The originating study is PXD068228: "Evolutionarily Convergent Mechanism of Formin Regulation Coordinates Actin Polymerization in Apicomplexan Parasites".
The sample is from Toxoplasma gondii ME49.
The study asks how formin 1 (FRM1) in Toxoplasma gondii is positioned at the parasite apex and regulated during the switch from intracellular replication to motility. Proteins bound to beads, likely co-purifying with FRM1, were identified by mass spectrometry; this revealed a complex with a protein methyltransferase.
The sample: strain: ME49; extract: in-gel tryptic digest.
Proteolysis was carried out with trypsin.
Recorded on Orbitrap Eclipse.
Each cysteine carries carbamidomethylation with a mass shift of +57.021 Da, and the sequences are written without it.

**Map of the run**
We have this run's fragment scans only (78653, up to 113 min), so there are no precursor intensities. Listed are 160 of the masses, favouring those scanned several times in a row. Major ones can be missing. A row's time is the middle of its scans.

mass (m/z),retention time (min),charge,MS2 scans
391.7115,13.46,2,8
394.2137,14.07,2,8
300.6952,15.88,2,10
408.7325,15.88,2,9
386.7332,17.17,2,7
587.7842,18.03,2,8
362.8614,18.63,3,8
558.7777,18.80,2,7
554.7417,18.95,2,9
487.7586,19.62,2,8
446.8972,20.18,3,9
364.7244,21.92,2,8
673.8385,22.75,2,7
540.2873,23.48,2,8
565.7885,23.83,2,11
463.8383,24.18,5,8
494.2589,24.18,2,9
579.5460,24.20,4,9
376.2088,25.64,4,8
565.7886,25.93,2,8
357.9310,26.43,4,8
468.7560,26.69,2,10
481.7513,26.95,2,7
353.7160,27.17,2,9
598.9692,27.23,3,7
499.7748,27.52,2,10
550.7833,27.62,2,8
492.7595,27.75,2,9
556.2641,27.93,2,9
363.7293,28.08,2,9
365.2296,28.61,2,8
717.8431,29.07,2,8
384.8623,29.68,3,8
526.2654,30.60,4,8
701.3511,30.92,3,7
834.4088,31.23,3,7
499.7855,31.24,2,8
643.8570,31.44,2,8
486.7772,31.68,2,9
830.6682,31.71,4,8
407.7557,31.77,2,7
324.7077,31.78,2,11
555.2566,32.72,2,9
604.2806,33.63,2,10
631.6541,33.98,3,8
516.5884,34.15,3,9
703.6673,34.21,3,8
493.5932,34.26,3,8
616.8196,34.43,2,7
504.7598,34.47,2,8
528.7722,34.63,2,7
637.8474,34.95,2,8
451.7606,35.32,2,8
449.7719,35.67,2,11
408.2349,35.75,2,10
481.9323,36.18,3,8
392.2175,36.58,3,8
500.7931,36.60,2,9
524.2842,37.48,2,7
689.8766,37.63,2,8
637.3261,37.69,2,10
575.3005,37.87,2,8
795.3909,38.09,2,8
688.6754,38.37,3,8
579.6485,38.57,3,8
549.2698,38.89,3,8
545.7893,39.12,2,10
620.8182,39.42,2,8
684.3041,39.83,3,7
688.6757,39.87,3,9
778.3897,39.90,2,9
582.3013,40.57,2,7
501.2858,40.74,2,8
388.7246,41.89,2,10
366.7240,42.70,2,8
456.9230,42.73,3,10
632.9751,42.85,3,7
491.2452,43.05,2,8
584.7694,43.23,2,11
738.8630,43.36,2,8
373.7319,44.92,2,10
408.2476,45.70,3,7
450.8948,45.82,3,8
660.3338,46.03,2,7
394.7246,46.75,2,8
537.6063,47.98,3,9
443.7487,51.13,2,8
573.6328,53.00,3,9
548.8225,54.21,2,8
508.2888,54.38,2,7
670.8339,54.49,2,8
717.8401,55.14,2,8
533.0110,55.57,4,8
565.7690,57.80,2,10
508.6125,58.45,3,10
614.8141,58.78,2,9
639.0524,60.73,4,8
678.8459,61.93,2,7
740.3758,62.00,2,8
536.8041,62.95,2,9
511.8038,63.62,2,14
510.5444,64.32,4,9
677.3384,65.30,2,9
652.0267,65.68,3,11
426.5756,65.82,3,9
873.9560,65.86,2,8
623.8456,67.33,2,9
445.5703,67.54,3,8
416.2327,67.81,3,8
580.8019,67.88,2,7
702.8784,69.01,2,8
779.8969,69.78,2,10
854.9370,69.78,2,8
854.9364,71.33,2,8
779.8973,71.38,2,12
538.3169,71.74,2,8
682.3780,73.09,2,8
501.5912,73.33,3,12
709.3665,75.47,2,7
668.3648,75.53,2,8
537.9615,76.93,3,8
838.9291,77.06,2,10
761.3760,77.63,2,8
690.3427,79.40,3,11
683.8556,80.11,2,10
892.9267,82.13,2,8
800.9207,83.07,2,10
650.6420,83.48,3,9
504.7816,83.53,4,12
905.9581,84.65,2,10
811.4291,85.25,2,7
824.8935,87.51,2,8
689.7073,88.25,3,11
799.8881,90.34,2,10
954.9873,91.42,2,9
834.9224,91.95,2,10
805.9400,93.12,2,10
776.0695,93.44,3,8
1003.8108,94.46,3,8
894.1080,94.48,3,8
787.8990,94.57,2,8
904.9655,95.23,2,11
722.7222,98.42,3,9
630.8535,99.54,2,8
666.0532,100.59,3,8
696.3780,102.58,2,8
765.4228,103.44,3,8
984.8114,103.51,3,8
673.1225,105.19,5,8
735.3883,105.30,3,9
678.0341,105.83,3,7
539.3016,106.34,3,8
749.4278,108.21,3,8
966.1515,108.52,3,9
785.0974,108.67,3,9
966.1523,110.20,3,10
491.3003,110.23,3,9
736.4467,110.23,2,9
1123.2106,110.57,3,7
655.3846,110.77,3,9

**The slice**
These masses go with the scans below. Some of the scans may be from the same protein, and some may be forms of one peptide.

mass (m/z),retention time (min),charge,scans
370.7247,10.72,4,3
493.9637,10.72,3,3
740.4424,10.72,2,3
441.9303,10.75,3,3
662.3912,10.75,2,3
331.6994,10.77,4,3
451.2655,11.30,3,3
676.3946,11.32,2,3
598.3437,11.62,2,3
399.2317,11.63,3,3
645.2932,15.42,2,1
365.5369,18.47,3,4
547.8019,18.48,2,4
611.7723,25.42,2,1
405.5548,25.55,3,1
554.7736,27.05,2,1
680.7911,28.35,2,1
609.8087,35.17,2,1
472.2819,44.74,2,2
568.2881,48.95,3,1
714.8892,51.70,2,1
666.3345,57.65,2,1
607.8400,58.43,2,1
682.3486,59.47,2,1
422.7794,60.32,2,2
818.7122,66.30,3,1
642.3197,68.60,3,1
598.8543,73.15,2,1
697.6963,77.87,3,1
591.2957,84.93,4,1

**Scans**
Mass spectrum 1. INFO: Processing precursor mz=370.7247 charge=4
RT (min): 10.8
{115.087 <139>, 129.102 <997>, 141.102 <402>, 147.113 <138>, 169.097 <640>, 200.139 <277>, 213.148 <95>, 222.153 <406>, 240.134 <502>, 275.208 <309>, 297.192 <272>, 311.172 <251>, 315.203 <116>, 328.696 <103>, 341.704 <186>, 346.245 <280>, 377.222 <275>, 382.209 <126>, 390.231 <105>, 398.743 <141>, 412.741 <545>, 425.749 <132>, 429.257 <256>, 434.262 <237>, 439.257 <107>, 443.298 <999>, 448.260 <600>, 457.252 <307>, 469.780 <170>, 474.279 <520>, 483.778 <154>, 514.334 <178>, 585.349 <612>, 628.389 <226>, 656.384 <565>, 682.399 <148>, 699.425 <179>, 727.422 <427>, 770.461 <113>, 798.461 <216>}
Peptide call: RAASAKPAAAAAPAKK, probability 99%
From: Histone H1 (TGME49_315570, A0A125YI75)
Ion assignments: y1-H2O (129.102) | int(PA-CO) (141.102) | y1 (147.113) | int(PA) (169.097) | int(AK) (200.139) | y4²⁺ (222.153) | int(PAA) (240.134) | y2 (275.208) | int(AKP) (297.192) | int(PAAA) (311.172) | b7²⁺ (341.704) | y3 (346.245) | b8²⁺ (377.222) | int(PAAAA) (382.209) | b9²⁺ (412.741) | a5 (429.257) | b10-H2O²⁺ (439.257) | y4 (443.298) | b10²⁺ (448.260) | b5 (457.252) | b11²⁺ (483.778) | y5 (514.334) | b6 (585.349) | b7 (682.399)

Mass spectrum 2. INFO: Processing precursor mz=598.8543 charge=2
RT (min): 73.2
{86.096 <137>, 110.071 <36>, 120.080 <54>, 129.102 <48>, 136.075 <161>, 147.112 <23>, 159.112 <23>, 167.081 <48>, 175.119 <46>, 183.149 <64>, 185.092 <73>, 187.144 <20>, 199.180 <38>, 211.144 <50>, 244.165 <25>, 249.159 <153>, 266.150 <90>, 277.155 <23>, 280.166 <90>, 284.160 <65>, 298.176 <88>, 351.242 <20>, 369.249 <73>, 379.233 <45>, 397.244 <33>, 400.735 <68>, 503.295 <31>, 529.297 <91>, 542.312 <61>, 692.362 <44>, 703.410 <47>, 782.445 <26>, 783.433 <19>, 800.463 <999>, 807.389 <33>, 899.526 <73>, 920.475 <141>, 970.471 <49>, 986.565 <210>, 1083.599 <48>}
Peptide call: LPSVPSLASGIR, probability 99%
From: Uncharacterized protein (TGME49_292950, A0A125YMU5)
Ion assignments: Imm-L/I (86.096) | int(PS-H2O) (167.081) | y1 (175.119) | a2 (183.149) | int(PS) (185.092) | b2 (211.144) | int(PSV-H2O) (266.150) | b3-H2O (280.166) | int(PSV) (284.160) | b3 (298.176) | a4 (369.249) | b4-H2O (379.233) | b4 (397.244) | y8²⁺ (400.735) | y5 (503.295) | y11²⁺ (542.312) | y7 (703.410) | y8-H2O (782.445) | y8-NH3 (783.433) | y8 (800.463) | y9 (899.526) | y10 (986.565)

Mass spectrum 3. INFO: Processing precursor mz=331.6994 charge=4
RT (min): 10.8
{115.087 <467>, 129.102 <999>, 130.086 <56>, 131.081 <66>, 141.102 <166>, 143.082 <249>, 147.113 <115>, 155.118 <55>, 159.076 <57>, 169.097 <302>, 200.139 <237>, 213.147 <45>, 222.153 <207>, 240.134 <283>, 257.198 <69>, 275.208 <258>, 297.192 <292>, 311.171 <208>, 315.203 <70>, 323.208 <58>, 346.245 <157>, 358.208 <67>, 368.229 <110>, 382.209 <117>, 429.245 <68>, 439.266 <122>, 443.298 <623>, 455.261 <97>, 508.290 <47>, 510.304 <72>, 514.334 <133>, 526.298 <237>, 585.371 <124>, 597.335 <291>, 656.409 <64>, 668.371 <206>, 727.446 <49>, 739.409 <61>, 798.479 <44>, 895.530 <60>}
Compared with scan 1, the neutral mass is about 156.10 Da lighter. Recurring here: scan 1's y1, y2, y3, y4, y4²⁺ and y5. Moved by the same mass: scan 1's b6 to 429.245 (b5 here), b7 to 526.298 (b6 here).
Peptide call: AASAKPAAAAAPAKK, probability 99%
From: Histone H1 (TGME49_315570, A0A125YI75)
Ion assignments: a2 (115.087) | y1-H2O (129.102) | y1-NH3 (130.086) | int(AS-CO) (131.081) | int(PA-CO) (141.102) | b2 (143.082) | y1 (147.113) | int(AS) (159.076) | int(PA) (169.097) | int(AK) (200.139) | y4²⁺ (222.153) | int(PAA) (240.134) | y2-H2O (257.198) | y2 (275.208) | int(AKP) (297.192) | int(PAAA) (311.171) | y3 (346.245) | int(ASAK) (358.208) | int(AKPA) (368.229) | int(PAAAA) (382.209) | b5 (429.245) | y4 (443.298) | b6-H2O (508.290) | y5 (514.334) | b6 (526.298) | y6 (585.371) | b7 (597.335) | y7 (656.409) | b8 (668.371) | y8 (727.446) | b9 (739.409) | y9 (798.479) | y10 (895.530)

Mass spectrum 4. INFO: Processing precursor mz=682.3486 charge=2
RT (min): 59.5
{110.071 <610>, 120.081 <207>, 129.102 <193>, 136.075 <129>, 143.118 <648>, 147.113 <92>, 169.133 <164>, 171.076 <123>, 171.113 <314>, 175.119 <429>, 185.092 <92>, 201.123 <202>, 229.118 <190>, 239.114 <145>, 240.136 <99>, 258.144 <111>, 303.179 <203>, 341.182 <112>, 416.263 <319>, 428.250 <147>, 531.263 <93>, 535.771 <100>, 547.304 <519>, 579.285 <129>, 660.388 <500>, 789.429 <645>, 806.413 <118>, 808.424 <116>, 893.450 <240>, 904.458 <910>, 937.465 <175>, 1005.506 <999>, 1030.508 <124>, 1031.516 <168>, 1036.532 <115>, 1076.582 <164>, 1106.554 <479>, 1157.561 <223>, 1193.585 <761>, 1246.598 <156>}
Peptide call: GLSTTDELMIQR, probability 99%
From: Uncharacterized protein (TGME49_292950, A0A125YMU5)
Ion assignments: a2 (143.118) | b2 (171.113) | y1 (175.119) | int(LS) (201.123) | b3-H2O (240.136) | b3 (258.144) | y2 (303.179) | b4-H2O (341.182) | y3 (416.263) | y4 (547.304) | y5 (660.388) | y6 (789.429) | y7 (904.458) | y8 (1005.506) | y9 (1106.554) | y10 (1193.585)

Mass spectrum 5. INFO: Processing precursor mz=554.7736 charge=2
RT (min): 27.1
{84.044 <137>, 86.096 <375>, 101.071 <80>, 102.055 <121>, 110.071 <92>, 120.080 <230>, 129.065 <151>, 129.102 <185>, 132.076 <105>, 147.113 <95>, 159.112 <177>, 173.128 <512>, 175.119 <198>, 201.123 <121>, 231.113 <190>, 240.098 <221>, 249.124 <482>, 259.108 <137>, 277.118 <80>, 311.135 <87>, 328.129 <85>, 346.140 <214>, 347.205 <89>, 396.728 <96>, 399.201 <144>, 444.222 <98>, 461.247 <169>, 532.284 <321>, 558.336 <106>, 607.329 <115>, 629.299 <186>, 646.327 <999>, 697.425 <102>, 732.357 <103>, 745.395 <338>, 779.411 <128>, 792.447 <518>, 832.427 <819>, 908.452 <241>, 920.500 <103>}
Peptide call: EFSVNANATR, probability 99%
From: Uncharacterized protein (TGME49_292950, A0A125YMU5)
Ion assignments: Imm-E-H2O (84.044) | a1 (102.055) | Imm-F (120.080) | y1 (175.119) | a2 (249.124) | b2-H2O (259.108) | b2 (277.118) | b3-H2O (346.140) | y3 (347.205) | int(VNAN) (399.201) | y4-NH3 (444.222) | y4 (461.247) | y5 (532.284) | y6-NH3 (629.299) | y6 (646.327) | y7 (745.395) | y8 (832.427)

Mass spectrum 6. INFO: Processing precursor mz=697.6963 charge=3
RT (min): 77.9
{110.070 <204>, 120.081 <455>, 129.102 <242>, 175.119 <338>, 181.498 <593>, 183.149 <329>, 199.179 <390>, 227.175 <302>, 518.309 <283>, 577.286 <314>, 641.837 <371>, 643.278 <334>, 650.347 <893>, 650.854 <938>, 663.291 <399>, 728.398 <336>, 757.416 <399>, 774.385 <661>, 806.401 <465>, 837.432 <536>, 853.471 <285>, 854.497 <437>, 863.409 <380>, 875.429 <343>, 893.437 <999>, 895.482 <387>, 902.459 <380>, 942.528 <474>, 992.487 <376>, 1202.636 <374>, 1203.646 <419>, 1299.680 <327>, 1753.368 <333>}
Peptide call: SGGAGTTFLPPLVSTQTNQSK, probability 90%
From: Uncharacterized protein (TGME49_292950, A0A125YMU5)
Ion assignments: Imm-F (120.081) | y1-H2O (129.102) | y5 (577.286) | y12-NH3²⁺ (641.837) | y12²⁺ (650.347) | y12²⁺ 13C (650.854) | b9-H2O (774.385) | y7 (806.401) | y8-H2O (875.429) | y8 (893.437) | y9 (992.487) | y11 (1202.636) | y11 13C (1203.646) | y12 (1299.680)

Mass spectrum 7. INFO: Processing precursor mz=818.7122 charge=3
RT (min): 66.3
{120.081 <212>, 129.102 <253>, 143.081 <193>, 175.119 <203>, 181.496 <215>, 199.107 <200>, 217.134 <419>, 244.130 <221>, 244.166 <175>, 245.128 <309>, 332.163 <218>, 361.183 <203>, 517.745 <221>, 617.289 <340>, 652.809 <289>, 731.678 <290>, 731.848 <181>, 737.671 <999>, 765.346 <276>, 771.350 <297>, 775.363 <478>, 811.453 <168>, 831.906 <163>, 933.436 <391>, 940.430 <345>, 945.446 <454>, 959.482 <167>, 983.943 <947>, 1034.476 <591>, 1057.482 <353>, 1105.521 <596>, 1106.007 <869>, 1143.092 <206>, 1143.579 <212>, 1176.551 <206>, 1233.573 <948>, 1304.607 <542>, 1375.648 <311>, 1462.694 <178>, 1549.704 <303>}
Peptide call: AATPFSGCLSSAAGAATDAEKEGER, probability 99%
From: Uncharacterized protein (TGME49_292950, A0A125YMU5)
Ion assignments: Imm-F (120.081) | b2 (143.081) | y1 (175.119) | int(TP) (199.107) | int(PF-CO) (217.134) | b3 (244.130) | int(PF) (245.128) | int(PFS) (332.163) | y3 (361.183) | y9²⁺ (517.745) | y12²⁺ (617.289) | y13²⁺ (652.809) | y15²⁺ (731.848) | y22³⁺ (737.671) | y23³⁺ (771.350) | y16²⁺ (775.363) | y17²⁺ (831.906) | y8 (933.436) | y19²⁺ (940.430) | y20²⁺ (983.943) | y9 (1034.476) | y21²⁺ (1057.482) | y10 (1105.521) | y22²⁺ (1106.007) | y11 (1176.551) | y12 (1233.573) | y13 (1304.607) | y14 (1375.648) | y15 (1462.694) | y16 (1549.704)

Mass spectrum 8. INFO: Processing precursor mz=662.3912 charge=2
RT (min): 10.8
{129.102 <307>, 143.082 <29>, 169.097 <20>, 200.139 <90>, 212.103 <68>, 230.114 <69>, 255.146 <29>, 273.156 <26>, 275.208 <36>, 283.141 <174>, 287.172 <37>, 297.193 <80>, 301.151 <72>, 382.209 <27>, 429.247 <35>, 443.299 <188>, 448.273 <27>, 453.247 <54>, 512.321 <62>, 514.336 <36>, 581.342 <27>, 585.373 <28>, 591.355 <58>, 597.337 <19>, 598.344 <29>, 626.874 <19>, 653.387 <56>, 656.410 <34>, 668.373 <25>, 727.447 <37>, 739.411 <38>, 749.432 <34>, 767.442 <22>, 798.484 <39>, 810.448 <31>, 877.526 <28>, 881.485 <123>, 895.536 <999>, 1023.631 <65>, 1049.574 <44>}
The same neutral mass as scan 3, in a different charge state and at about the same time. Recurring here: that scan's y2, y4, y5, y6, y7, y8, y9 and y10.
Peptide call: AASAKPAAAAAPAKK, probability 99%
From: Histone H1 (TGME49_315570, A0A125YI75)
Ion assignments: y1-H2O (129.102) | b2 (143.082) | int(PA) (169.097) | int(AK) (200.139) | b3-H2O (212.103) | b3 (230.114) | a4 (273.156) | y2 (275.208) | b4-H2O (283.141) | int(SAK) (287.172) | int(AKP) (297.193) | b4 (301.151) | int(PAAAA) (382.209) | b5 (429.247) | y4 (443.299) | y10²⁺ (448.273) | int(PAAAAA) (453.247) | y11²⁺ (512.321) | y5 (514.336) | y6 (585.373) | y13²⁺ (591.355) | b7 (597.337) | y14²⁺ (626.874) | precursor-H2O²⁺ (653.387) | y7 (656.410) | b8 (668.373) | y8 (727.447) | b9 (739.411) | y9 (798.484) | b10 (810.448) | b11 (881.485) | y10 (895.536) | y11 (1023.631) | b13 (1049.574)

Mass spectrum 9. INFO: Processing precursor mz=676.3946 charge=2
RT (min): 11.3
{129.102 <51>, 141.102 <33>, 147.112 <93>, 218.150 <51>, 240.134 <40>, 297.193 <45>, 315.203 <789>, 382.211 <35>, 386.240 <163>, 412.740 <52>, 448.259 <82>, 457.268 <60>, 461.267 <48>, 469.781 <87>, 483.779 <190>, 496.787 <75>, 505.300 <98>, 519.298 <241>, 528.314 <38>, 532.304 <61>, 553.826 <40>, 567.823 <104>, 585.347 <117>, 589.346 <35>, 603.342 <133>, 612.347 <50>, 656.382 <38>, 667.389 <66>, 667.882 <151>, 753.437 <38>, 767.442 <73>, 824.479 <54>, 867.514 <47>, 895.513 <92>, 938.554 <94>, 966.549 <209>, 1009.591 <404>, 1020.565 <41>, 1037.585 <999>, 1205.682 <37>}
Compared with scan 1, the neutral mass is about 128.10 Da lighter. Shared peaks include scan 1's b6, b9²⁺, b10²⁺, b11²⁺ and y1. Shifted by that mass: scan 1's y3 to 218.150 (y2 here), y4 to 315.203 (y3 here), y5 to 386.240 (y4 here).
Peptide call: RAASAKPAAAAAPAK, probability 99%
From: Histone H1 (TGME49_315570, A0A125YI75)
Ion assignments: y1-H2O (129.102) | y1 (147.112) | y2 (218.150) | int(PAA) (240.134) | y3-H2O (297.193) | y3 (315.203) | int(PAAAA) (382.211) | y4 (386.240) | b9²⁺ (412.740) | b10²⁺ (448.259) | b11²⁺ (483.779) | b12²⁺ (519.298) | y6 (528.314) | b13²⁺ (567.823) | b6 (585.347) | b14²⁺ (603.342) | precursor-H2O²⁺ (667.389) | precursor-NH3²⁺ (667.882) | b8 (753.437) | y9 (767.442) | b9 (824.479) | a10 (867.514) | b10 (895.513) | a11 (938.554) | b11 (966.549) | a12 (1009.591) | b12-NH3 (1020.565) | b12 (1037.585) | b14 (1205.682)

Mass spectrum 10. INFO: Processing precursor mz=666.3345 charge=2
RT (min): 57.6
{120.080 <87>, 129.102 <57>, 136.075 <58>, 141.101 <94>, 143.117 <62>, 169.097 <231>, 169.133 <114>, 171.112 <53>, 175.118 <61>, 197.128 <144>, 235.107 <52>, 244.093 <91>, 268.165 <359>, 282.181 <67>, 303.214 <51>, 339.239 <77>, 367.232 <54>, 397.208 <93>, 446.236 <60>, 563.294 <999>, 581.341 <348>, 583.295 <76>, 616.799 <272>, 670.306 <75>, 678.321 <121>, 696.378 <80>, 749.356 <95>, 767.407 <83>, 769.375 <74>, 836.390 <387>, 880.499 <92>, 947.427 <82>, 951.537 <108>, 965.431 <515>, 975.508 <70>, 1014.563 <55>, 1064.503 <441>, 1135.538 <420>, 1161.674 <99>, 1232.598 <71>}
Peptide call: VPAVESADPFSGR, probability 99%
From: Uncharacterized protein (TGME49_292950, A0A125YMU5)
Ion assignments: Imm-F (120.080) | int(PA-CO) (141.101) | int(AV-CO) (143.117) | int(PA) (169.097) | a2 (169.133) | int(AV) (171.112) | y1 (175.118) | b2 (197.128) | int(FS) (235.107) | b3 (268.165) | a4 (339.239) | b4 (367.232) | int(PAVE) (397.208) | y5 (563.294) | y12²⁺ (616.799) | y6 (678.321) | y7 (749.356) | b8 (769.375) | y8 (836.390) | y9-H2O (947.427) | y9 (965.431) | y10 (1064.503) | y11 (1135.538) | y12 (1232.598)

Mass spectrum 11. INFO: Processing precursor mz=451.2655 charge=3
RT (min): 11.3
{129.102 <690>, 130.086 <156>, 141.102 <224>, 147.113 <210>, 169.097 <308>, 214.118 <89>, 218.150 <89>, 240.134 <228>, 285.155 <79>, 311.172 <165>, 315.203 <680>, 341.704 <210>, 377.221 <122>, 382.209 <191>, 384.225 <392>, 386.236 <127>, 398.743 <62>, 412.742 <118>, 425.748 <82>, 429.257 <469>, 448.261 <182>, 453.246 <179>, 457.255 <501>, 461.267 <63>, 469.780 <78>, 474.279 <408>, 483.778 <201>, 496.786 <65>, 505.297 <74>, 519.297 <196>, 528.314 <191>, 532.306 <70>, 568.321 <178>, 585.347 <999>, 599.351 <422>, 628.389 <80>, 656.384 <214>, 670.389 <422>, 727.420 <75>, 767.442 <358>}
The same neutral mass as scan 9, at another charge and at about the same time. The peaks in common include that scan's b11²⁺, b12²⁺, y1, y2, y3, y4, y6 and y9.
Peptide call: RAASAKPAAAAAPAK, probability 99%
From: Histone H1 (TGME49_315570, A0A125YI75)
Ion assignments: y1-H2O (129.102) | y1-NH3 (130.086) | int(PA-CO) (141.102) | y1 (147.113) | int(PA) (169.097) | int(AAA) (214.118) | y2 (218.150) | int(PAA) (240.134) | int(AAAA) (285.155) | int(PAAA) (311.172) | y3 (315.203) | b7²⁺ (341.704) | b8²⁺ (377.221) | int(PAAAA) (382.209) | y9²⁺ (384.225) | y4 (386.236) | b9²⁺ (412.742) | a5 (429.257) | b10²⁺ (448.261) | int(PAAAAA) (453.246) | b5 (457.255) | b11²⁺ (483.778) | b12²⁺ (519.297) | y6 (528.314) | b6-NH3 (568.321) | b6 (585.347) | y7 (599.351) | y8 (670.389) | y9 (767.442)

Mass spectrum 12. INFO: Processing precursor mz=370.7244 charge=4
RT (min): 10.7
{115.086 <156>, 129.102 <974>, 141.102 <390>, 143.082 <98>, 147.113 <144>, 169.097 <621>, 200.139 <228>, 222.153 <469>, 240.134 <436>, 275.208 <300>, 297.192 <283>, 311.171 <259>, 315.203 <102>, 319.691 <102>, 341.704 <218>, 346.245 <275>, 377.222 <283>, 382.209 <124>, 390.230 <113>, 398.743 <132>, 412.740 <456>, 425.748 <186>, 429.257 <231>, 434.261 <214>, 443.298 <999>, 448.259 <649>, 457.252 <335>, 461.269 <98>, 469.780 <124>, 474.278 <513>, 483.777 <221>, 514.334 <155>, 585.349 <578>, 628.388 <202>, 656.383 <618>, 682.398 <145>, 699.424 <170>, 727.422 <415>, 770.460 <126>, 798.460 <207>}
Same precursor as scan 1 and at about the same time. The peaks in common include that scan's b10²⁺, b11²⁺, y1, y2, y3, y4, y4²⁺ and y5.
Peptide call: RAASAKPAAAAAPAKK, probability 99%
From: Histone H1 (TGME49_315570, A0A125YI75)
Ion assignments: int(AA-CO) (115.086) | y1-H2O (129.102) | int(PA-CO) (141.102) | int(AA) (143.082) | y1 (147.113) | int(PA) (169.097) | int(AK) (200.139) | y4²⁺ (222.153) | int(PAA) (240.134) | y2 (275.208) | int(AKP) (297.192) | int(PAAA) (311.171) | b7²⁺ (341.704) | y3 (346.245) | b8²⁺ (377.222) | int(PAAAA) (382.209) | b9²⁺ (412.740) | a5 (429.257) | y4 (443.298) | b10²⁺ (448.259) | b5 (457.252) | b11²⁺ (483.777) | y5 (514.334) | b6 (585.349) | b7 (682.398)

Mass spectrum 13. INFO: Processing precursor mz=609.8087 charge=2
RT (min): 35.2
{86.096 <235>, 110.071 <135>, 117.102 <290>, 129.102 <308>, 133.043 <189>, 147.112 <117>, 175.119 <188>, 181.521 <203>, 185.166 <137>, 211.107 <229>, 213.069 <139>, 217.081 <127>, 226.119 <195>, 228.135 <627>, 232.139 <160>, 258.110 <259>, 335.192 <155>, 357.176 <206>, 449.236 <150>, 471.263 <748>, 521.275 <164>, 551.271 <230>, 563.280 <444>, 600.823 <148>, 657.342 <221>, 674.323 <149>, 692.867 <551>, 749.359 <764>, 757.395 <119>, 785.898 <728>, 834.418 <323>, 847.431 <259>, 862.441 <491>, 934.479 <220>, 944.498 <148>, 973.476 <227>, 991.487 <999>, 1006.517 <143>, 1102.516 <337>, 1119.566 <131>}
Peptide call: VQELWNNSTK, probability 99%
From: Uncharacterized protein (TGME49_292950, A0A125YMU5)
Ion assignments: Imm-L/I (86.096) | y1-H2O (129.102) | y1 (147.112) | b2-NH3 (211.107) | b2 (228.135) | int(QE) (258.110) | y3 (335.192) | b3 (357.176) | y4 (449.236) | y9-H2O²⁺ (551.271) | y5 (563.280) | y6 (749.359) | y7 (862.441) | y8-H2O (973.476) | y8 (991.487) | y9-NH3 (1102.516)

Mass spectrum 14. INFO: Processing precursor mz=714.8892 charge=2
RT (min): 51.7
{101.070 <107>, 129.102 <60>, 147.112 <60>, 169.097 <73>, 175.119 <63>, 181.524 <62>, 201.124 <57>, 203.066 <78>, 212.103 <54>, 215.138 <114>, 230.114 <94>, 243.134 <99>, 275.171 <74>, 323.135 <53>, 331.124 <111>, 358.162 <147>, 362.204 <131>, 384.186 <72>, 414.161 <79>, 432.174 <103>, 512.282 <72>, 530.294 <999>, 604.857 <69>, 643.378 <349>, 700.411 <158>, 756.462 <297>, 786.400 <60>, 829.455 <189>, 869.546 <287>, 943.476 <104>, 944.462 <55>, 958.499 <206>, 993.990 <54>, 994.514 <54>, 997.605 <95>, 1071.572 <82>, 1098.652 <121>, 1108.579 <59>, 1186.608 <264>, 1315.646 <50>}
Peptide call: SDQTQLLLPASQK, probability 99%
From: Uncharacterized protein (TGME49_292950, A0A125YMU5)
Ion assignments: Imm-Q (101.070) | y1-H2O (129.102) | y1 (147.112) | int(PA) (169.097) | b2 (203.066) | int(QT-H2O) (212.103) | int(QT) (230.114) | y2 (275.171) | b3 (331.124) | y3 (362.204) | int(PASQ) (384.186) | b4-H2O (414.161) | b4 (432.174) | y5-H2O (512.282) | y5 (530.294) | y11-H2O²⁺ (604.857) | y6 (643.378) | y7 (756.462) | b7 (786.400) | y8 (869.546) | y9 (997.605) | y10 (1098.652)

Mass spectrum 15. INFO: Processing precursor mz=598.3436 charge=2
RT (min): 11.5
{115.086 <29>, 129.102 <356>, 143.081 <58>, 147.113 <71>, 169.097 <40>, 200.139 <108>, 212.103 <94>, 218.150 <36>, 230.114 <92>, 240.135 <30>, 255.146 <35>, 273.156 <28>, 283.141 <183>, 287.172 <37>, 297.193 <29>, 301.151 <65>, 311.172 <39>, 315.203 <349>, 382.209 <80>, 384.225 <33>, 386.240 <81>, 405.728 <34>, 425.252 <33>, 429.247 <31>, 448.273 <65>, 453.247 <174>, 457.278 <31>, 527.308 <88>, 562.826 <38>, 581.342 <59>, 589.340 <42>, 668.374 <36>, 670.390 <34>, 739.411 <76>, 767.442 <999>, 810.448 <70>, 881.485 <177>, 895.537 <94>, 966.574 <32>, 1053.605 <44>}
Relative to scan 8, this peptide measures about 128.10 Da lighter. Recurring here: scan 8's b2, b3, b4, b5, b8, b9, b10 and b11. Shifted by that mass: scan 8's y2 to 147.113 (y1 here), y4 to 315.203 (y3 here), y5 to 386.240 (y4 here), y6 to 457.278 (y5 here), y9 to 670.390 (y8 here).
Peptide call: AASAKPAAAAAPAK, probability 99%
From: Histone H1 (TGME49_315570, A0A125YI75)
Ion assignments: a2 (115.086) | y1-H2O (129.102) | b2 (143.081) | y1 (147.113) | int(PA) (169.097) | y2-H2O (200.139) | b3-H2O (212.103) | y2 (218.150) | b3 (230.114) | int(PAA) (240.135) | a4 (273.156) | b4-H2O (283.141) | int(SAK) (287.172) | y3-H2O (297.193) | b4 (301.151) | int(PAAA) (311.172) | y3 (315.203) | int(PAAAA) (382.209) | y9²⁺ (384.225) | y4 (386.240) | b10²⁺ (405.728) | b5 (429.247) | y10²⁺ (448.273) | int(PAAAAA) (453.247) | y5 (457.278) | y12²⁺ (527.308) | y13²⁺ (562.826) | precursor-H2O²⁺ (589.340) | b8 (668.374) | y8 (670.390) | b9 (739.411) | y9 (767.442) | b10 (810.448) | b11 (881.485) | y10 (895.537) | y11 (966.574) | y12 (1053.605)

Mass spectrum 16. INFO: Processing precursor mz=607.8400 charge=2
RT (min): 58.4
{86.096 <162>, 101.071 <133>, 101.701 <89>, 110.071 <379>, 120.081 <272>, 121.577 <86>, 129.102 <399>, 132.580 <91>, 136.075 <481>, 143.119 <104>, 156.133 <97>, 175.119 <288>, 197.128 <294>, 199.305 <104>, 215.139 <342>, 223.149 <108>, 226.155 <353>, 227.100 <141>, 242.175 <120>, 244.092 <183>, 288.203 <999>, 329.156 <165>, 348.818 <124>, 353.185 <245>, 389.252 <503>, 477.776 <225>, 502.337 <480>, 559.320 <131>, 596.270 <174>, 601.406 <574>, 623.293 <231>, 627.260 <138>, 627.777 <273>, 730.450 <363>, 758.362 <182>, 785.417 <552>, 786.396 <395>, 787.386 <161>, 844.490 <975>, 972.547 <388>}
Peptide call: ELQNEVITLR, probability 99%
From: Uncharacterized protein (TGME49_292950, A0A125YMU5)
Ion assignments: Imm-L/I (86.096) | Imm-Q (101.071) | y1 (175.119) | a2 (215.139) | int(NE) (244.092) | y2 (288.203) | b3-H2O (353.185) | y3 (389.252) | y8-H2O²⁺ (477.776) | y4 (502.337) | b5-H2O (596.270) | y5 (601.406) | y6 (730.450) | y7 (844.490) | y8 (972.547)

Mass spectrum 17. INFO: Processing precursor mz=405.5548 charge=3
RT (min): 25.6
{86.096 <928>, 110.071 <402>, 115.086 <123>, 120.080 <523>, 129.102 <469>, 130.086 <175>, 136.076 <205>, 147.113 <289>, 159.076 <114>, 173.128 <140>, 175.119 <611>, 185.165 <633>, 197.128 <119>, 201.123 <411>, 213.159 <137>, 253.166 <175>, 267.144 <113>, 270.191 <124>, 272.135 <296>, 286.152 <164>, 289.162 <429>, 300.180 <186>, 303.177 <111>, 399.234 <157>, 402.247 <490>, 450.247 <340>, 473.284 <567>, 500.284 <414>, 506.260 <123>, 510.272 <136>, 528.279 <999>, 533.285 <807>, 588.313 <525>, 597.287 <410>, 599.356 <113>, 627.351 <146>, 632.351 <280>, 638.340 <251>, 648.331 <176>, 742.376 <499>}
Peptide call: LREEVDALNR, probability 99%
From: Uncharacterized protein (TGME49_292950, A0A125YMU5)
Ion assignments: Imm-L/I (86.096) | y1 (175.119) | b2-NH3 (253.166) | b2 (270.191) | y2-NH3 (272.135) | int(RE) (286.152) | y2 (289.162) | b3 (399.234) | y3 (402.247) | y4 (473.284) | a4 (500.284) | b4-H2O (510.272) | b4 (528.279) | y5 (588.313) | a5 (599.356) | b5 (627.351) | b6 (742.376)

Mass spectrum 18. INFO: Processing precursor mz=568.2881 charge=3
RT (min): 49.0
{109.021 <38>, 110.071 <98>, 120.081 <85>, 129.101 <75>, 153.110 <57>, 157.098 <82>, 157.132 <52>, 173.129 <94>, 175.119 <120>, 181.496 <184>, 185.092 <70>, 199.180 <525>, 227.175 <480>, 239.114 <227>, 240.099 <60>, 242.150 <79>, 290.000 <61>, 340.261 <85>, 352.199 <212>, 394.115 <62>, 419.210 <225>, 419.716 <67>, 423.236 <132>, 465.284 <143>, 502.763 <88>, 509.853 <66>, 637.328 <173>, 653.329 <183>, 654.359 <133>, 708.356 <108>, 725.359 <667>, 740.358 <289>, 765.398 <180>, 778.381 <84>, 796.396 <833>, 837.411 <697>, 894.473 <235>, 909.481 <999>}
Peptide call: THLLGDQTPSTEFTR, probability 90%
From: Uncharacterized protein (TGME49_292950, A0A125YMU5)
Ion assignments: Imm-H (110.071) | Imm-F (120.081) | y1 (175.119) | b2 (239.114) | b3 (352.199) | y7²⁺ (419.210) | y3 (423.236) | b4 (465.284) | b6 (637.328) | y5 (653.329) | y6 (740.358) | y7 (837.411)

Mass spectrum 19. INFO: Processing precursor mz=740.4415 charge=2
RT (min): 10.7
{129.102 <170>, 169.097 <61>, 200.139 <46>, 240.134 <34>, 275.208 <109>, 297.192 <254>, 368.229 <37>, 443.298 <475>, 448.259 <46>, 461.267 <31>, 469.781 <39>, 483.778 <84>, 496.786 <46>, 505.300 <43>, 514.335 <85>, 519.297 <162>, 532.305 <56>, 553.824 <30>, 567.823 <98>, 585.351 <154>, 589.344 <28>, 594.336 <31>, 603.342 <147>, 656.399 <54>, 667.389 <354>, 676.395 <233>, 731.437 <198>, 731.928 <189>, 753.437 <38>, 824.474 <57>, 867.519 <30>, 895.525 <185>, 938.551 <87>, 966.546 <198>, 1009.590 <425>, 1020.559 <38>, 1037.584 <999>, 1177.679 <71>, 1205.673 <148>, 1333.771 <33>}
The same neutral mass as scan 12, at another charge and at about the same time. Recurring here: that scan's b6, b10²⁺, b11²⁺, y2, y4 and y5.
Peptide call: RAASAKPAAAAAPAKK, probability 99%
From: Histone H1 (TGME49_315570, A0A125YI75)
Ion assignments: y1-H2O (129.102) | int(PA) (169.097) | int(AK) (200.139) | int(PAA) (240.134) | y2 (275.208) | int(AKP) (297.192) | int(AKPA) (368.229) | y4 (443.298) | b10²⁺ (448.259) | b11²⁺ (483.778) | y5 (514.335) | b12²⁺ (519.297) | b13²⁺ (567.823) | b6 (585.351) | b14-H2O²⁺ (594.336) | b14²⁺ (603.342) | b15²⁺ (667.389) | precursor-H2O²⁺ (731.437) | precursor-NH3²⁺ (731.928) | b8 (753.437) | b9 (824.474) | a11 (938.551) | b11 (966.546) | a12 (1009.590) | b12-NH3 (1020.559) | b12 (1037.584) | a14 (1177.679) | b14 (1205.673) | b15 (1333.771)

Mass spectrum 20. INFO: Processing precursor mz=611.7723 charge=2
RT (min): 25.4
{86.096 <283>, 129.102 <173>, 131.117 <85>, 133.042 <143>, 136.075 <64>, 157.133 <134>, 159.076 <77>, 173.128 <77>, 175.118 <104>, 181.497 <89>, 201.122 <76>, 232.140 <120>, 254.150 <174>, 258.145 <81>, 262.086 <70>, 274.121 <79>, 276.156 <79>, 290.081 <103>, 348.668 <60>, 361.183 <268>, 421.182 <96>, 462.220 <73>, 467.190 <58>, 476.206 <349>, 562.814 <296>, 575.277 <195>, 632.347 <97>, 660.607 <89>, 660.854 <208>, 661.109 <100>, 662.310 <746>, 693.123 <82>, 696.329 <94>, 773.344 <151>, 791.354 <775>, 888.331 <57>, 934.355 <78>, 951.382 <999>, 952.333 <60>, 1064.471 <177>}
Peptide call: ASLCESVDEGR, probability 99%
From: Uncharacterized protein (TGME49_292950, A0A125YMU5)
Ion assignments: Imm-L/I (86.096) | Imm-C(cam) (133.042) | b2 (159.076) | int(SL-CO) (173.128) | y1 (175.118) | int(SL) (201.122) | y2 (232.140) | b3-H2O (254.150) | int(CE-CO) (262.086) | int(LC) (274.121) | int(CE) (290.081) | y3 (361.183) | y8-H2O²⁺ (467.190) | y4 (476.206) | y5 (575.277) | y6 (662.310) | y7-H2O (773.344) | y7 (791.354) | y8-NH3 (934.355) | y8 (951.382) | y9 (1064.471)

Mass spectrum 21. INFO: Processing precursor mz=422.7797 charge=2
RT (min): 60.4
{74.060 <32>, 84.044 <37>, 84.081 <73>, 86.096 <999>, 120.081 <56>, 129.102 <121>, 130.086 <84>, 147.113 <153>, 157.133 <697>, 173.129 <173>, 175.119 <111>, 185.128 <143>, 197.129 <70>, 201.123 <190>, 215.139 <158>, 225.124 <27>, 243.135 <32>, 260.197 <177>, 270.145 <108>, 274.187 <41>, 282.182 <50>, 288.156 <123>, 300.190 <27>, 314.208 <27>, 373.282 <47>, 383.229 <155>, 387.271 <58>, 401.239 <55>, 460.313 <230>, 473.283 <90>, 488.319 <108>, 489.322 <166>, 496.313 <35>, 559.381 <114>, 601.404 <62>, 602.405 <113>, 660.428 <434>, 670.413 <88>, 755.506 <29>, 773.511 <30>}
Peptide call: ALTVSLLK, probability 99%
From: Uncharacterized protein (TGME49_292950, A0A125YMU5)
Ion assignments: Imm-T (74.060) | Imm-K-NH3 (84.081) | Imm-L/I (86.096) | y1-H2O (129.102) | y1-NH3 (130.086) | y1 (147.113) | a2 (157.133) | int(TV-CO) (173.129) | b2 (185.128) | int(LT-H2O) (197.129) | int(TV) (201.123) | int(LT) (215.139) | y2 (260.197) | int(TVS-H2O) (270.145) | int(VSL-H2O) (282.182) | int(TVS) (288.156) | int(VSL) (300.190) | int(LTV) (314.208) | y3 (373.282) | int(LTVS) (401.239) | y4 (460.313) | y5 (559.381) | y6 (660.428) | y7-H2O (755.506) | y7 (773.511)

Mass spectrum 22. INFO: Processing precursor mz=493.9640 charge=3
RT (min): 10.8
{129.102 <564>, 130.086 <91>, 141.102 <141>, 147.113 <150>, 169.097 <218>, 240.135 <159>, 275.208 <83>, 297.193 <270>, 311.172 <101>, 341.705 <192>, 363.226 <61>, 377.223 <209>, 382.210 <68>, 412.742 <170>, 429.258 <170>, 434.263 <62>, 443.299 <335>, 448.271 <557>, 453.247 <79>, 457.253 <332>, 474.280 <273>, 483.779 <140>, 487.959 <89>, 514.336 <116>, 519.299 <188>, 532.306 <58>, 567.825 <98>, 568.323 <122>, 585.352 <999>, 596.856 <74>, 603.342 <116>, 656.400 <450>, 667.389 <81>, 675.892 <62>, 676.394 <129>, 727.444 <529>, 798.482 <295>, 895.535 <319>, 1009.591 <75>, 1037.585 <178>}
The same neutral mass as scan 1, at another charge and at about the same time. The peaks in common include that scan's b7²⁺, b8²⁺, b9²⁺, b11²⁺, y1, y2, y4 and y5.
Peptide call: RAASAKPAAAAAPAKK, probability 99%
From: Histone H1 (TGME49_315570, A0A125YI75)
Ion assignments: y1-H2O (129.102) | y1-NH3 (130.086) | int(PA-CO) (141.102) | y1 (147.113) | int(PA) (169.097) | int(PAA) (240.135) | y2 (275.208) | int(AKP) (297.193) | int(PAAA) (311.172) | b7²⁺ (341.705) | b8²⁺ (377.223) | int(PAAAA) (382.210) | b9²⁺ (412.742) | a5 (429.258) | y4 (443.299) | y10²⁺ (448.271) | int(PAAAAA) (453.247) | b5 (457.253) | b11²⁺ (483.779) | precursor-H2O³⁺ (487.959) | y5 (514.336) | b12²⁺ (519.299) | b13²⁺ (567.825) | b6-NH3 (568.323) | b6 (585.352) | b14²⁺ (603.342) | b15²⁺ (667.389) | y8 (727.444) | y9 (798.482) | y10 (895.535) | a12 (1009.591) | b12 (1037.585)

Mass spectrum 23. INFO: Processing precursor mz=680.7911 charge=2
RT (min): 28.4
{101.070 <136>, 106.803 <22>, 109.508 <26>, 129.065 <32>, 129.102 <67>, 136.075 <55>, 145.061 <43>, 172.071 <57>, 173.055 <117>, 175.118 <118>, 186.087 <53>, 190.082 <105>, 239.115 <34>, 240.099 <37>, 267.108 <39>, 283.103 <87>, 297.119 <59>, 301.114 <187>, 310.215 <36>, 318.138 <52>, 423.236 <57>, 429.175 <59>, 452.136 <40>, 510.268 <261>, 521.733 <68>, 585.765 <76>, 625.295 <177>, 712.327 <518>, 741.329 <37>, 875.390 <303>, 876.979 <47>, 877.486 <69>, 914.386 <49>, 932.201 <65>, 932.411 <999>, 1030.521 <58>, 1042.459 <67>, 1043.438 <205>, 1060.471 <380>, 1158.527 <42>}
Peptide call: DGQQGYSDSTFR, probability 99%
From: Uncharacterized protein (TGME49_292950, A0A125YMU5)
Ion assignments: Imm-Q (101.070) | Imm-Y (136.075) | a2 (145.061) | b2 (173.055) | y1 (175.118) | int(GQ) (186.087) | b3-H2O (283.103) | b3 (301.114) | y3 (423.236) | b4 (429.175) | y4 (510.268) | y9-H2O²⁺ (521.733) | y10-H2O²⁺ (585.765) | y5 (625.295) | y6 (712.327) | y7 (875.390) | y8 (932.411) | y9-H2O (1042.459) | y9-NH3 (1043.438) | y9 (1060.471)

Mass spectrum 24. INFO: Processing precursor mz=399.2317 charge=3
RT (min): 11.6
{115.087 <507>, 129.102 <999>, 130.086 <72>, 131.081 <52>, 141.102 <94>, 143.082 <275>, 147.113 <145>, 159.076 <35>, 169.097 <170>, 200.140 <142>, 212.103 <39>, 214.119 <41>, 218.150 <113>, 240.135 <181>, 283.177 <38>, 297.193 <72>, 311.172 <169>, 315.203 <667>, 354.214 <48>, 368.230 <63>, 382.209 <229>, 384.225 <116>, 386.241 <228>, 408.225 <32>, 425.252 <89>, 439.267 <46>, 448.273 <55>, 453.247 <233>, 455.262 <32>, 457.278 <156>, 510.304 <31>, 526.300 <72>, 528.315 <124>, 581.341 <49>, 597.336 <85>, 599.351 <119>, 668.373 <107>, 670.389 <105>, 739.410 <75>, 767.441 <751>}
Same neutral mass as scan 15, in a different charge state and at about the same time. Shared peaks include that scan's y2, y3, y4, y5, y8, y9, y9²⁺ and y10²⁺.
Peptide call: AASAKPAAAAAPAK, probability 99%
From: Histone H1 (TGME49_315570, A0A125YI75)
Ion assignments: a2 (115.087) | y1-H2O (129.102) | y1-NH3 (130.086) | int(AS-CO) (131.081) | int(PA-CO) (141.102) | b2 (143.082) | y1 (147.113) | int(AS) (159.076) | int(PA) (169.097) | y2-H2O (200.140) | b3-H2O (212.103) | int(AAA) (214.119) | y2 (218.150) | int(PAA) (240.135) | y3-H2O (297.193) | int(PAAA) (311.172) | y3 (315.203) | y4-H2O (368.230) | int(PAAAA) (382.209) | y9²⁺ (384.225) | y4 (386.241) | y10²⁺ (448.273) | int(PAAAAA) (453.247) | y5 (457.278) | b6 (526.300) | y6 (528.315) | b7 (597.336) | y7 (599.351) | b8 (668.373) | y8 (670.389) | b9 (739.410) | y9 (767.441)

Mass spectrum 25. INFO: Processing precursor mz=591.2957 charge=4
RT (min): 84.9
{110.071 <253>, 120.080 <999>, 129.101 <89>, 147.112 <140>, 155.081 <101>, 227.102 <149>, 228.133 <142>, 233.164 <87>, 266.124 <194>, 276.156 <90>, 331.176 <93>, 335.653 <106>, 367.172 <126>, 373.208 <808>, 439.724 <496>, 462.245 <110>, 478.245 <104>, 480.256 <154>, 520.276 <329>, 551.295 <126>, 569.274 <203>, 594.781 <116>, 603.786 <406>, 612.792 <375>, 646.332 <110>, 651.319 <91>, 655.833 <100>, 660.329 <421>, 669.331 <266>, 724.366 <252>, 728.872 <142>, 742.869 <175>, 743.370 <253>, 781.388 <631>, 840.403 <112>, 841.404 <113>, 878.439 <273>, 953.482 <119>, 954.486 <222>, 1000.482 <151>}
Peptide call: AGHTLASTNFHSLFPGGFFPEK, probability 99%
From: Uncharacterized protein (TGME49_292950, A0A125YMU5)
Ion assignments: Imm-H (110.071) | Imm-F (120.080) | y1-H2O (129.101) | y1 (147.112) | int(PG) (155.081) | int(PE) (227.102) | b3 (266.124) | y2 (276.156) | b4 (367.172) | y3 (373.208) | y8²⁺ (439.724) | b5-H2O (462.245) | b5 (480.256) | y4 (520.276) | b6 (551.295) | b11²⁺ (569.274) | b12-H2O²⁺ (603.786) | b12²⁺ (612.792) | b13-H2O²⁺ (660.329) | b13²⁺ (669.331) | y6 (724.366) | b14²⁺ (742.869) | b14²⁺ 13C (743.370) | y7 (781.388) | y8 (878.439) | b10 (1000.482)

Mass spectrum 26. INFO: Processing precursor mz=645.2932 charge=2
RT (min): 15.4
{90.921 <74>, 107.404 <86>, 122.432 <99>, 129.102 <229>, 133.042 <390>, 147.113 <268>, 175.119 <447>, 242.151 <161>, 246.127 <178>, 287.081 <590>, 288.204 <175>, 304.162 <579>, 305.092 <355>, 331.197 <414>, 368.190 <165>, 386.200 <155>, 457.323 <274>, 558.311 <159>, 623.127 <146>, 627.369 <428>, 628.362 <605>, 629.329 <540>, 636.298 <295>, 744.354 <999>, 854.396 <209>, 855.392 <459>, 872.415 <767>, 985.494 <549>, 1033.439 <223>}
Peptide call: GSCLQDGGPSPSK, probability 99%
From: Uncharacterized protein (TGME49_292950, A0A125YMU5)
Ion assignments: y1-H2O (129.102) | Imm-C(cam) (133.042) | y1 (147.113) | int(LQ) (242.151) | b3-H2O (287.081) | b3 (305.092) | y3 (331.197) | y7 (629.329) | precursor-H2O²⁺ (636.298) | y8 (744.354) | y9-H2O (854.396) | y9-NH3 (855.392) | y9 (872.415) | y10 (985.494)

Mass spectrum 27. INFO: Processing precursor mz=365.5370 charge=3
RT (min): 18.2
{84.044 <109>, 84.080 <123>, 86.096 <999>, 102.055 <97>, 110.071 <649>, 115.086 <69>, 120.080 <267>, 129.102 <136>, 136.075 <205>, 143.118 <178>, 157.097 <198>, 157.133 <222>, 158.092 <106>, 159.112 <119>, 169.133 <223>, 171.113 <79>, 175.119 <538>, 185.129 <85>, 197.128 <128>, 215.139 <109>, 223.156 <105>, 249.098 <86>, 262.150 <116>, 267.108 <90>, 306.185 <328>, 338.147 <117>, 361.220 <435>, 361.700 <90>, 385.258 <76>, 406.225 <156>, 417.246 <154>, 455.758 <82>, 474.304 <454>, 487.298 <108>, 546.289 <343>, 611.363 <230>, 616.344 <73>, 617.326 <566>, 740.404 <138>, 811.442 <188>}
Peptide call: SPVAEHIVSR, probability 99%
From: Uncharacterized protein (TGME49_292950, A0A125YMU5)
Ion assignments: Imm-E-H2O (84.044) | Imm-L/I (86.096) | Imm-E (102.055) | Imm-H (110.071) | int(VA-CO) (143.118) | a2 (157.097) | y1-NH3 (158.092) | int(PV-CO) (169.133) | int(VA) (171.113) | y1 (175.119) | int(PV) (197.128) | int(EH-H2O) (249.098) | y2 (262.150) | int(EH) (267.108) | y5²⁺ (306.185) | int(AEH) (338.147) | y3 (361.220) | y6-H2O²⁺ (361.700) | y7²⁺ (406.225) | y8²⁺ (455.758) | y4 (474.304) | y5 (611.363) | y6 (740.404) | y7 (811.442)

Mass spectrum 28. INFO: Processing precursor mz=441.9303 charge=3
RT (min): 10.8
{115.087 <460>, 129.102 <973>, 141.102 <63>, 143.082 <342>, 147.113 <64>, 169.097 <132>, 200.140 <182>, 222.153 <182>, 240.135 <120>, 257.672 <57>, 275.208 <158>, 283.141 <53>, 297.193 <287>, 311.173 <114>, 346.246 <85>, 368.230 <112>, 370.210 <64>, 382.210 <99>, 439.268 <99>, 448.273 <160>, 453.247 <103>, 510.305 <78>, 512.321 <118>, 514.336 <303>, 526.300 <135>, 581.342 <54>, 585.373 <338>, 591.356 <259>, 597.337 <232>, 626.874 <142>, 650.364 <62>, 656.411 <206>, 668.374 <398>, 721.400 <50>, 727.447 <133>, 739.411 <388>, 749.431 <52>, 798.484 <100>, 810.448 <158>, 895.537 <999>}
Same neutral mass as scan 3, at another charge and at about the same time. The peaks in common include scan 3's y3, y4²⁺, y5, y6, y7, y8, y9 and y10.
Peptide call: AASAKPAAAAAPAKK, probability 99%
From: Histone H1 (TGME49_315570, A0A125YI75)
Ion assignments: a2 (115.087) | y1-H2O (129.102) | int(PA-CO) (141.102) | b2 (143.082) | y1 (147.113) | int(PA) (169.097) | int(AK) (200.140) | y4²⁺ (222.153) | int(PAA) (240.135) | y5²⁺ (257.672) | y2 (275.208) | b4-H2O (283.141) | int(AKP) (297.193) | int(PAAA) (311.173) | y3 (346.246) | int(AKPA) (368.230) | b9²⁺ (370.210) | int(PAAAA) (382.210) | y10²⁺ (448.273) | int(PAAAAA) (453.247) | y11²⁺ (512.321) | y5 (514.336) | b6 (526.300) | y6 (585.373) | y13²⁺ (591.356) | b7 (597.337) | y14²⁺ (626.874) | b8-H2O (650.364) | y7 (656.411) | b8 (668.374) | b9-H2O (721.400) | y8 (727.447) | b9 (739.411) | y9 (798.484) | b10 (810.448) | y10 (895.537)

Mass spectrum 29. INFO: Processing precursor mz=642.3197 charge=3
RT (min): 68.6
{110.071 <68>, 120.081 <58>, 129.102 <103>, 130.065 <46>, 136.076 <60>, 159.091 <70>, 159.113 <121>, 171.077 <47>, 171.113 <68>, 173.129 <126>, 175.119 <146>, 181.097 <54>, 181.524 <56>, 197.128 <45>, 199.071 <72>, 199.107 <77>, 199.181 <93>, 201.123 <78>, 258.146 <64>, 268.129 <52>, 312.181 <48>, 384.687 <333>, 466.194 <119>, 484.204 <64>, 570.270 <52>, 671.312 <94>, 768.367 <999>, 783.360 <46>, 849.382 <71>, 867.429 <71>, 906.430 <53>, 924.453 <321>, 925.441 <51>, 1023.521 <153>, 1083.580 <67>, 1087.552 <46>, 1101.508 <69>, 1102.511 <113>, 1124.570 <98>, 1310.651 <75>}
Peptide call: ESSPTIWTVGVPTEEHR, probability 99%
From: Uncharacterized protein (TGME49_292950, A0A125YMU5)
Ion assignments: Imm-H (110.071) | Imm-W (159.091) | int(PT-CO) (171.113) | int(TV-CO) (173.129) | y1 (175.119) | int(PT-H2O) (181.097) | int(VP) (197.128) | b2-H2O (199.071) | int(PT) (199.107) | int(TV) (201.123) | int(TVG) (258.146) | y2 (312.181) | y6²⁺ (384.687) | b5-H2O (484.204) | y4 (570.270) | y5 (671.312) | y6 (768.367) | b7-H2O (783.360) | y7 (867.429) | y8-H2O (906.430) | y8 (924.453) | y9 (1023.521) | y10 (1124.570) | y11 (1310.651)

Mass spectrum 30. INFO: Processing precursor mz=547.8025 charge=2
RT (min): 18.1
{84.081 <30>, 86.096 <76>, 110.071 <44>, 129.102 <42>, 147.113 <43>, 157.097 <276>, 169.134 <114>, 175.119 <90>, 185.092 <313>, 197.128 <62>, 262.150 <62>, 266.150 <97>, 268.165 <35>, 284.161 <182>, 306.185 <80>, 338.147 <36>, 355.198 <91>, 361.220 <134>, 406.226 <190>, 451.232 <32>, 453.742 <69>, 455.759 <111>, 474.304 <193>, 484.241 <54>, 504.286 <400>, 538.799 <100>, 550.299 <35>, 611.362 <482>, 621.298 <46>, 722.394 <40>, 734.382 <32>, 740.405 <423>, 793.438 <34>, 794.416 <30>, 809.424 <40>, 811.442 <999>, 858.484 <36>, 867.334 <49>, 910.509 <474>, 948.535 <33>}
Same neutral mass as scan 27, in a different charge state and at about the same time. Recurring here: scan 27's y3, y4, y5, y5²⁺, y6, y7, y7²⁺ and y8²⁺.
Peptide call: SPVAEHIVSR, probability 99%
From: Uncharacterized protein (TGME49_292950, A0A125YMU5)
Ion assignments: Imm-L/I (86.096) | Imm-H (110.071) | a2 (157.097) | int(PV-CO) (169.134) | y1 (175.119) | b2 (185.092) | int(PV) (197.128) | y2 (262.150) | b3-H2O (266.150) | int(PVA) (268.165) | b3 (284.161) | y5²⁺ (306.185) | int(AEH) (338.147) | b4 (355.198) | y3 (361.220) | y7²⁺ (406.226) | int(AEHI) (451.232) | y8²⁺ (455.759) | y4 (474.304) | b5 (484.241) | y9²⁺ (504.286) | precursor-H2O²⁺ (538.799) | y5 (611.362) | b6 (621.298) | y6-H2O (722.394) | b7 (734.382) | y6 (740.405) | y7-H2O (793.438) | y7-NH3 (794.416) | y7 (811.442) | y8 (910.509)

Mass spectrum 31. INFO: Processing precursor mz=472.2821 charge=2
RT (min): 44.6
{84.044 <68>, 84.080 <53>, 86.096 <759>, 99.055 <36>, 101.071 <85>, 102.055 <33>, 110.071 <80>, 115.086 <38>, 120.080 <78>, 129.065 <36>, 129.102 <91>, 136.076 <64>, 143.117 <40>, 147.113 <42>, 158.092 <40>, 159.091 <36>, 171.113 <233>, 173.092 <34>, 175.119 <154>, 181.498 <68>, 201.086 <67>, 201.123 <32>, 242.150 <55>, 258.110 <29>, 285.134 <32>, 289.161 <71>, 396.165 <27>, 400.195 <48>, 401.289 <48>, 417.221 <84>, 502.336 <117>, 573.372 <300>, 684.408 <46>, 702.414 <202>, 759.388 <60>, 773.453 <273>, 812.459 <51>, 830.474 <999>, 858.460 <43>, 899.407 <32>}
Peptide call: IGAEATLLR, probability 99%
From: Uncharacterized protein (TGME49_292950, A0A125YMU5)
Ion assignments: Imm-E-H2O (84.044) | Imm-L/I (86.096) | int(GA-CO) (101.071) | Imm-E (102.055) | int(GA) (129.065) | a2 (143.117) | y1-NH3 (158.092) | b2 (171.113) | int(AT) (173.092) | y1 (175.119) | int(AE) (201.086) | b3 (242.150) | int(GAE) (258.110) | y3 (401.289) | y4 (502.336) | y5 (573.372) | y6-H2O (684.408) | y6 (702.414) | y7 (773.453) | y8-H2O (812.459) | y8 (830.474)
Probably mixed in: GSQFHVWGVQGGR, charge 3, m/z 472.24; its peaks: y3 (289.161) | y4 (417.221) | y7 (759.388) | y8 (858.460)

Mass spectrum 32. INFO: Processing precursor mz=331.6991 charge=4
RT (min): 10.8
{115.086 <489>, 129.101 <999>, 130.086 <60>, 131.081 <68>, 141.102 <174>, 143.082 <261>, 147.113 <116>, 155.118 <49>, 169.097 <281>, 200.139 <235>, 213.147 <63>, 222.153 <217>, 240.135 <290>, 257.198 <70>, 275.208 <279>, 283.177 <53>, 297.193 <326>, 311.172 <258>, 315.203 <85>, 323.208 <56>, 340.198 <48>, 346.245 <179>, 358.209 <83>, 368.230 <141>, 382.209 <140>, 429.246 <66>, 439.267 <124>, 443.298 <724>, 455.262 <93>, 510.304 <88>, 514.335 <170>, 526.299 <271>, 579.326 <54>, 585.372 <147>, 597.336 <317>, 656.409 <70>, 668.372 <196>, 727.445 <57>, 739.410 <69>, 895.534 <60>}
Same neutral mass as scan 8, at another charge and at about the same time. Recurring here: scan 8's b9, y2, y4, y5, y6, y7, y8 and y10.
Peptide call: AASAKPAAAAAPAKK, probability 99%
From: Histone H1 (TGME49_315570, A0A125YI75)
Ion assignments: a2 (115.086) | y1-H2O (129.101) | y1-NH3 (130.086) | int(PA-CO) (141.102) | b2 (143.082) | y1 (147.113) | int(PA) (169.097) | int(AK) (200.139) | y4²⁺ (222.153) | int(PAA) (240.135) | y2-H2O (257.198) | y2 (275.208) | int(AKP) (297.193) | int(PAAA) (311.172) | y3 (346.245) | int(ASAK) (358.209) | int(AKPA) (368.230) | int(PAAAA) (382.209) | b5 (429.246) | y4 (443.298) | y5 (514.335) | b6 (526.299) | b7-H2O (579.326) | y6 (585.372) | b7 (597.336) | y7 (656.409) | b8 (668.372) | y8 (727.445) | b9 (739.410) | y10 (895.534)

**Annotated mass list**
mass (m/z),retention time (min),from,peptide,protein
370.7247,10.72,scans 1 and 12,RAASAKPAAAAAPAKK,Histone H1 (A0A125YI75)
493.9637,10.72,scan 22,RAASAKPAAAAAPAKK,Histone H1 (A0A125YI75)
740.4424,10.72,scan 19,RAASAKPAAAAAPAKK,Histone H1 (A0A125YI75)
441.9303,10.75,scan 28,AASAKPAAAAAPAKK,Histone H1 (A0A125YI75)
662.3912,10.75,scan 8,AASAKPAAAAAPAKK,Histone H1 (A0A125YI75)
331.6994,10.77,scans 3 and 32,AASAKPAAAAAPAKK,Histone H1 (A0A125YI75)
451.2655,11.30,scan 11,RAASAKPAAAAAPAK,Histone H1 (A0A125YI75)
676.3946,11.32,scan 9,RAASAKPAAAAAPAK,Histone H1 (A0A125YI75)
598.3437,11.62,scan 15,AASAKPAAAAAPAK,Histone H1 (A0A125YI75)
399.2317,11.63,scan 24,AASAKPAAAAAPAK,Histone H1 (A0A125YI75)
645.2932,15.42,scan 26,GSCLQDGGPSPSK,Uncharacterized protein (A0A125YMU5)
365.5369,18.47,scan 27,SPVAEHIVSR,Uncharacterized protein (A0A125YMU5)
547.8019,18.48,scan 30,SPVAEHIVSR,Uncharacterized protein (A0A125YMU5)
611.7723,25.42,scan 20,ASLCESVDEGR,Uncharacterized protein (A0A125YMU5)
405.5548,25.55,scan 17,LREEVDALNR,Uncharacterized protein (A0A125YMU5)
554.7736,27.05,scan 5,EFSVNANATR,Uncharacterized protein (A0A125YMU5)
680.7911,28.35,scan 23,DGQQGYSDSTFR,Uncharacterized protein (A0A125YMU5)
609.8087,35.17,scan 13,VQELWNNSTK,Uncharacterized protein (A0A125YMU5)
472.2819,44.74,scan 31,IGAEATLLR,Uncharacterized protein (A0A125YMU5)
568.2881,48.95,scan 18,THLLGDQTPSTEFTR,Uncharacterized protein (A0A125YMU5)
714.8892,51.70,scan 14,SDQTQLLLPASQK,Uncharacterized protein (A0A125YMU5)
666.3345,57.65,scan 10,VPAVESADPFSGR,Uncharacterized protein (A0A125YMU5)
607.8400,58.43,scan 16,ELQNEVITLR,Uncharacterized protein (A0A125YMU5)
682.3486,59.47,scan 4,GLSTTDELMIQR,Uncharacterized protein (A0A125YMU5)
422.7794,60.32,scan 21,ALTVSLLK,Uncharacterized protein (A0A125YMU5)
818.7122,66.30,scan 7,AATPFSGCLSSAAGAATDAEKEGER,Uncharacterized protein (A0A125YMU5)
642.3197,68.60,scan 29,ESSPTIWTVGVPTEEHR,Uncharacterized protein (A0A125YMU5)
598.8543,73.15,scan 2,LPSVPSLASGIR,Uncharacterized protein (A0A125YMU5)
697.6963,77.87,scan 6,SGGAGTTFLPPLVSTQTNQSK,Uncharacterized protein (A0A125YMU5)
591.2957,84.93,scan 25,AGHTLASTNFHSLFPGGFFPEK,Uncharacterized protein (A0A125YMU5)

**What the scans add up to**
- Scans 1, 3, 8, 9, 11, 12, 15, 19, 22, 24, 28 and 32: 4 peptides of Histone H1 (TGME49_315570, A0A125YI75). These scans cover residues 40-55 of its 91 residues.
- Scans 2, 4, 5, 6, 7, 10, 13, 14, 16, 17, 18, 20, 21, 23, 25, 26, 27, 29, 30 and 31: 19 peptides of Uncharacterized protein (TGME49_292950, A0A125YMU5). These scans cover residues 197-209, 215-224, 290-301, 305-329, 482-491, 550-564, 692-699, 732-770, 798-807, 837-859, 890-901, 1011-1032, 1089-1098, 1185-1205, 1251-1260 and 1264-1276 of its 1979 residues.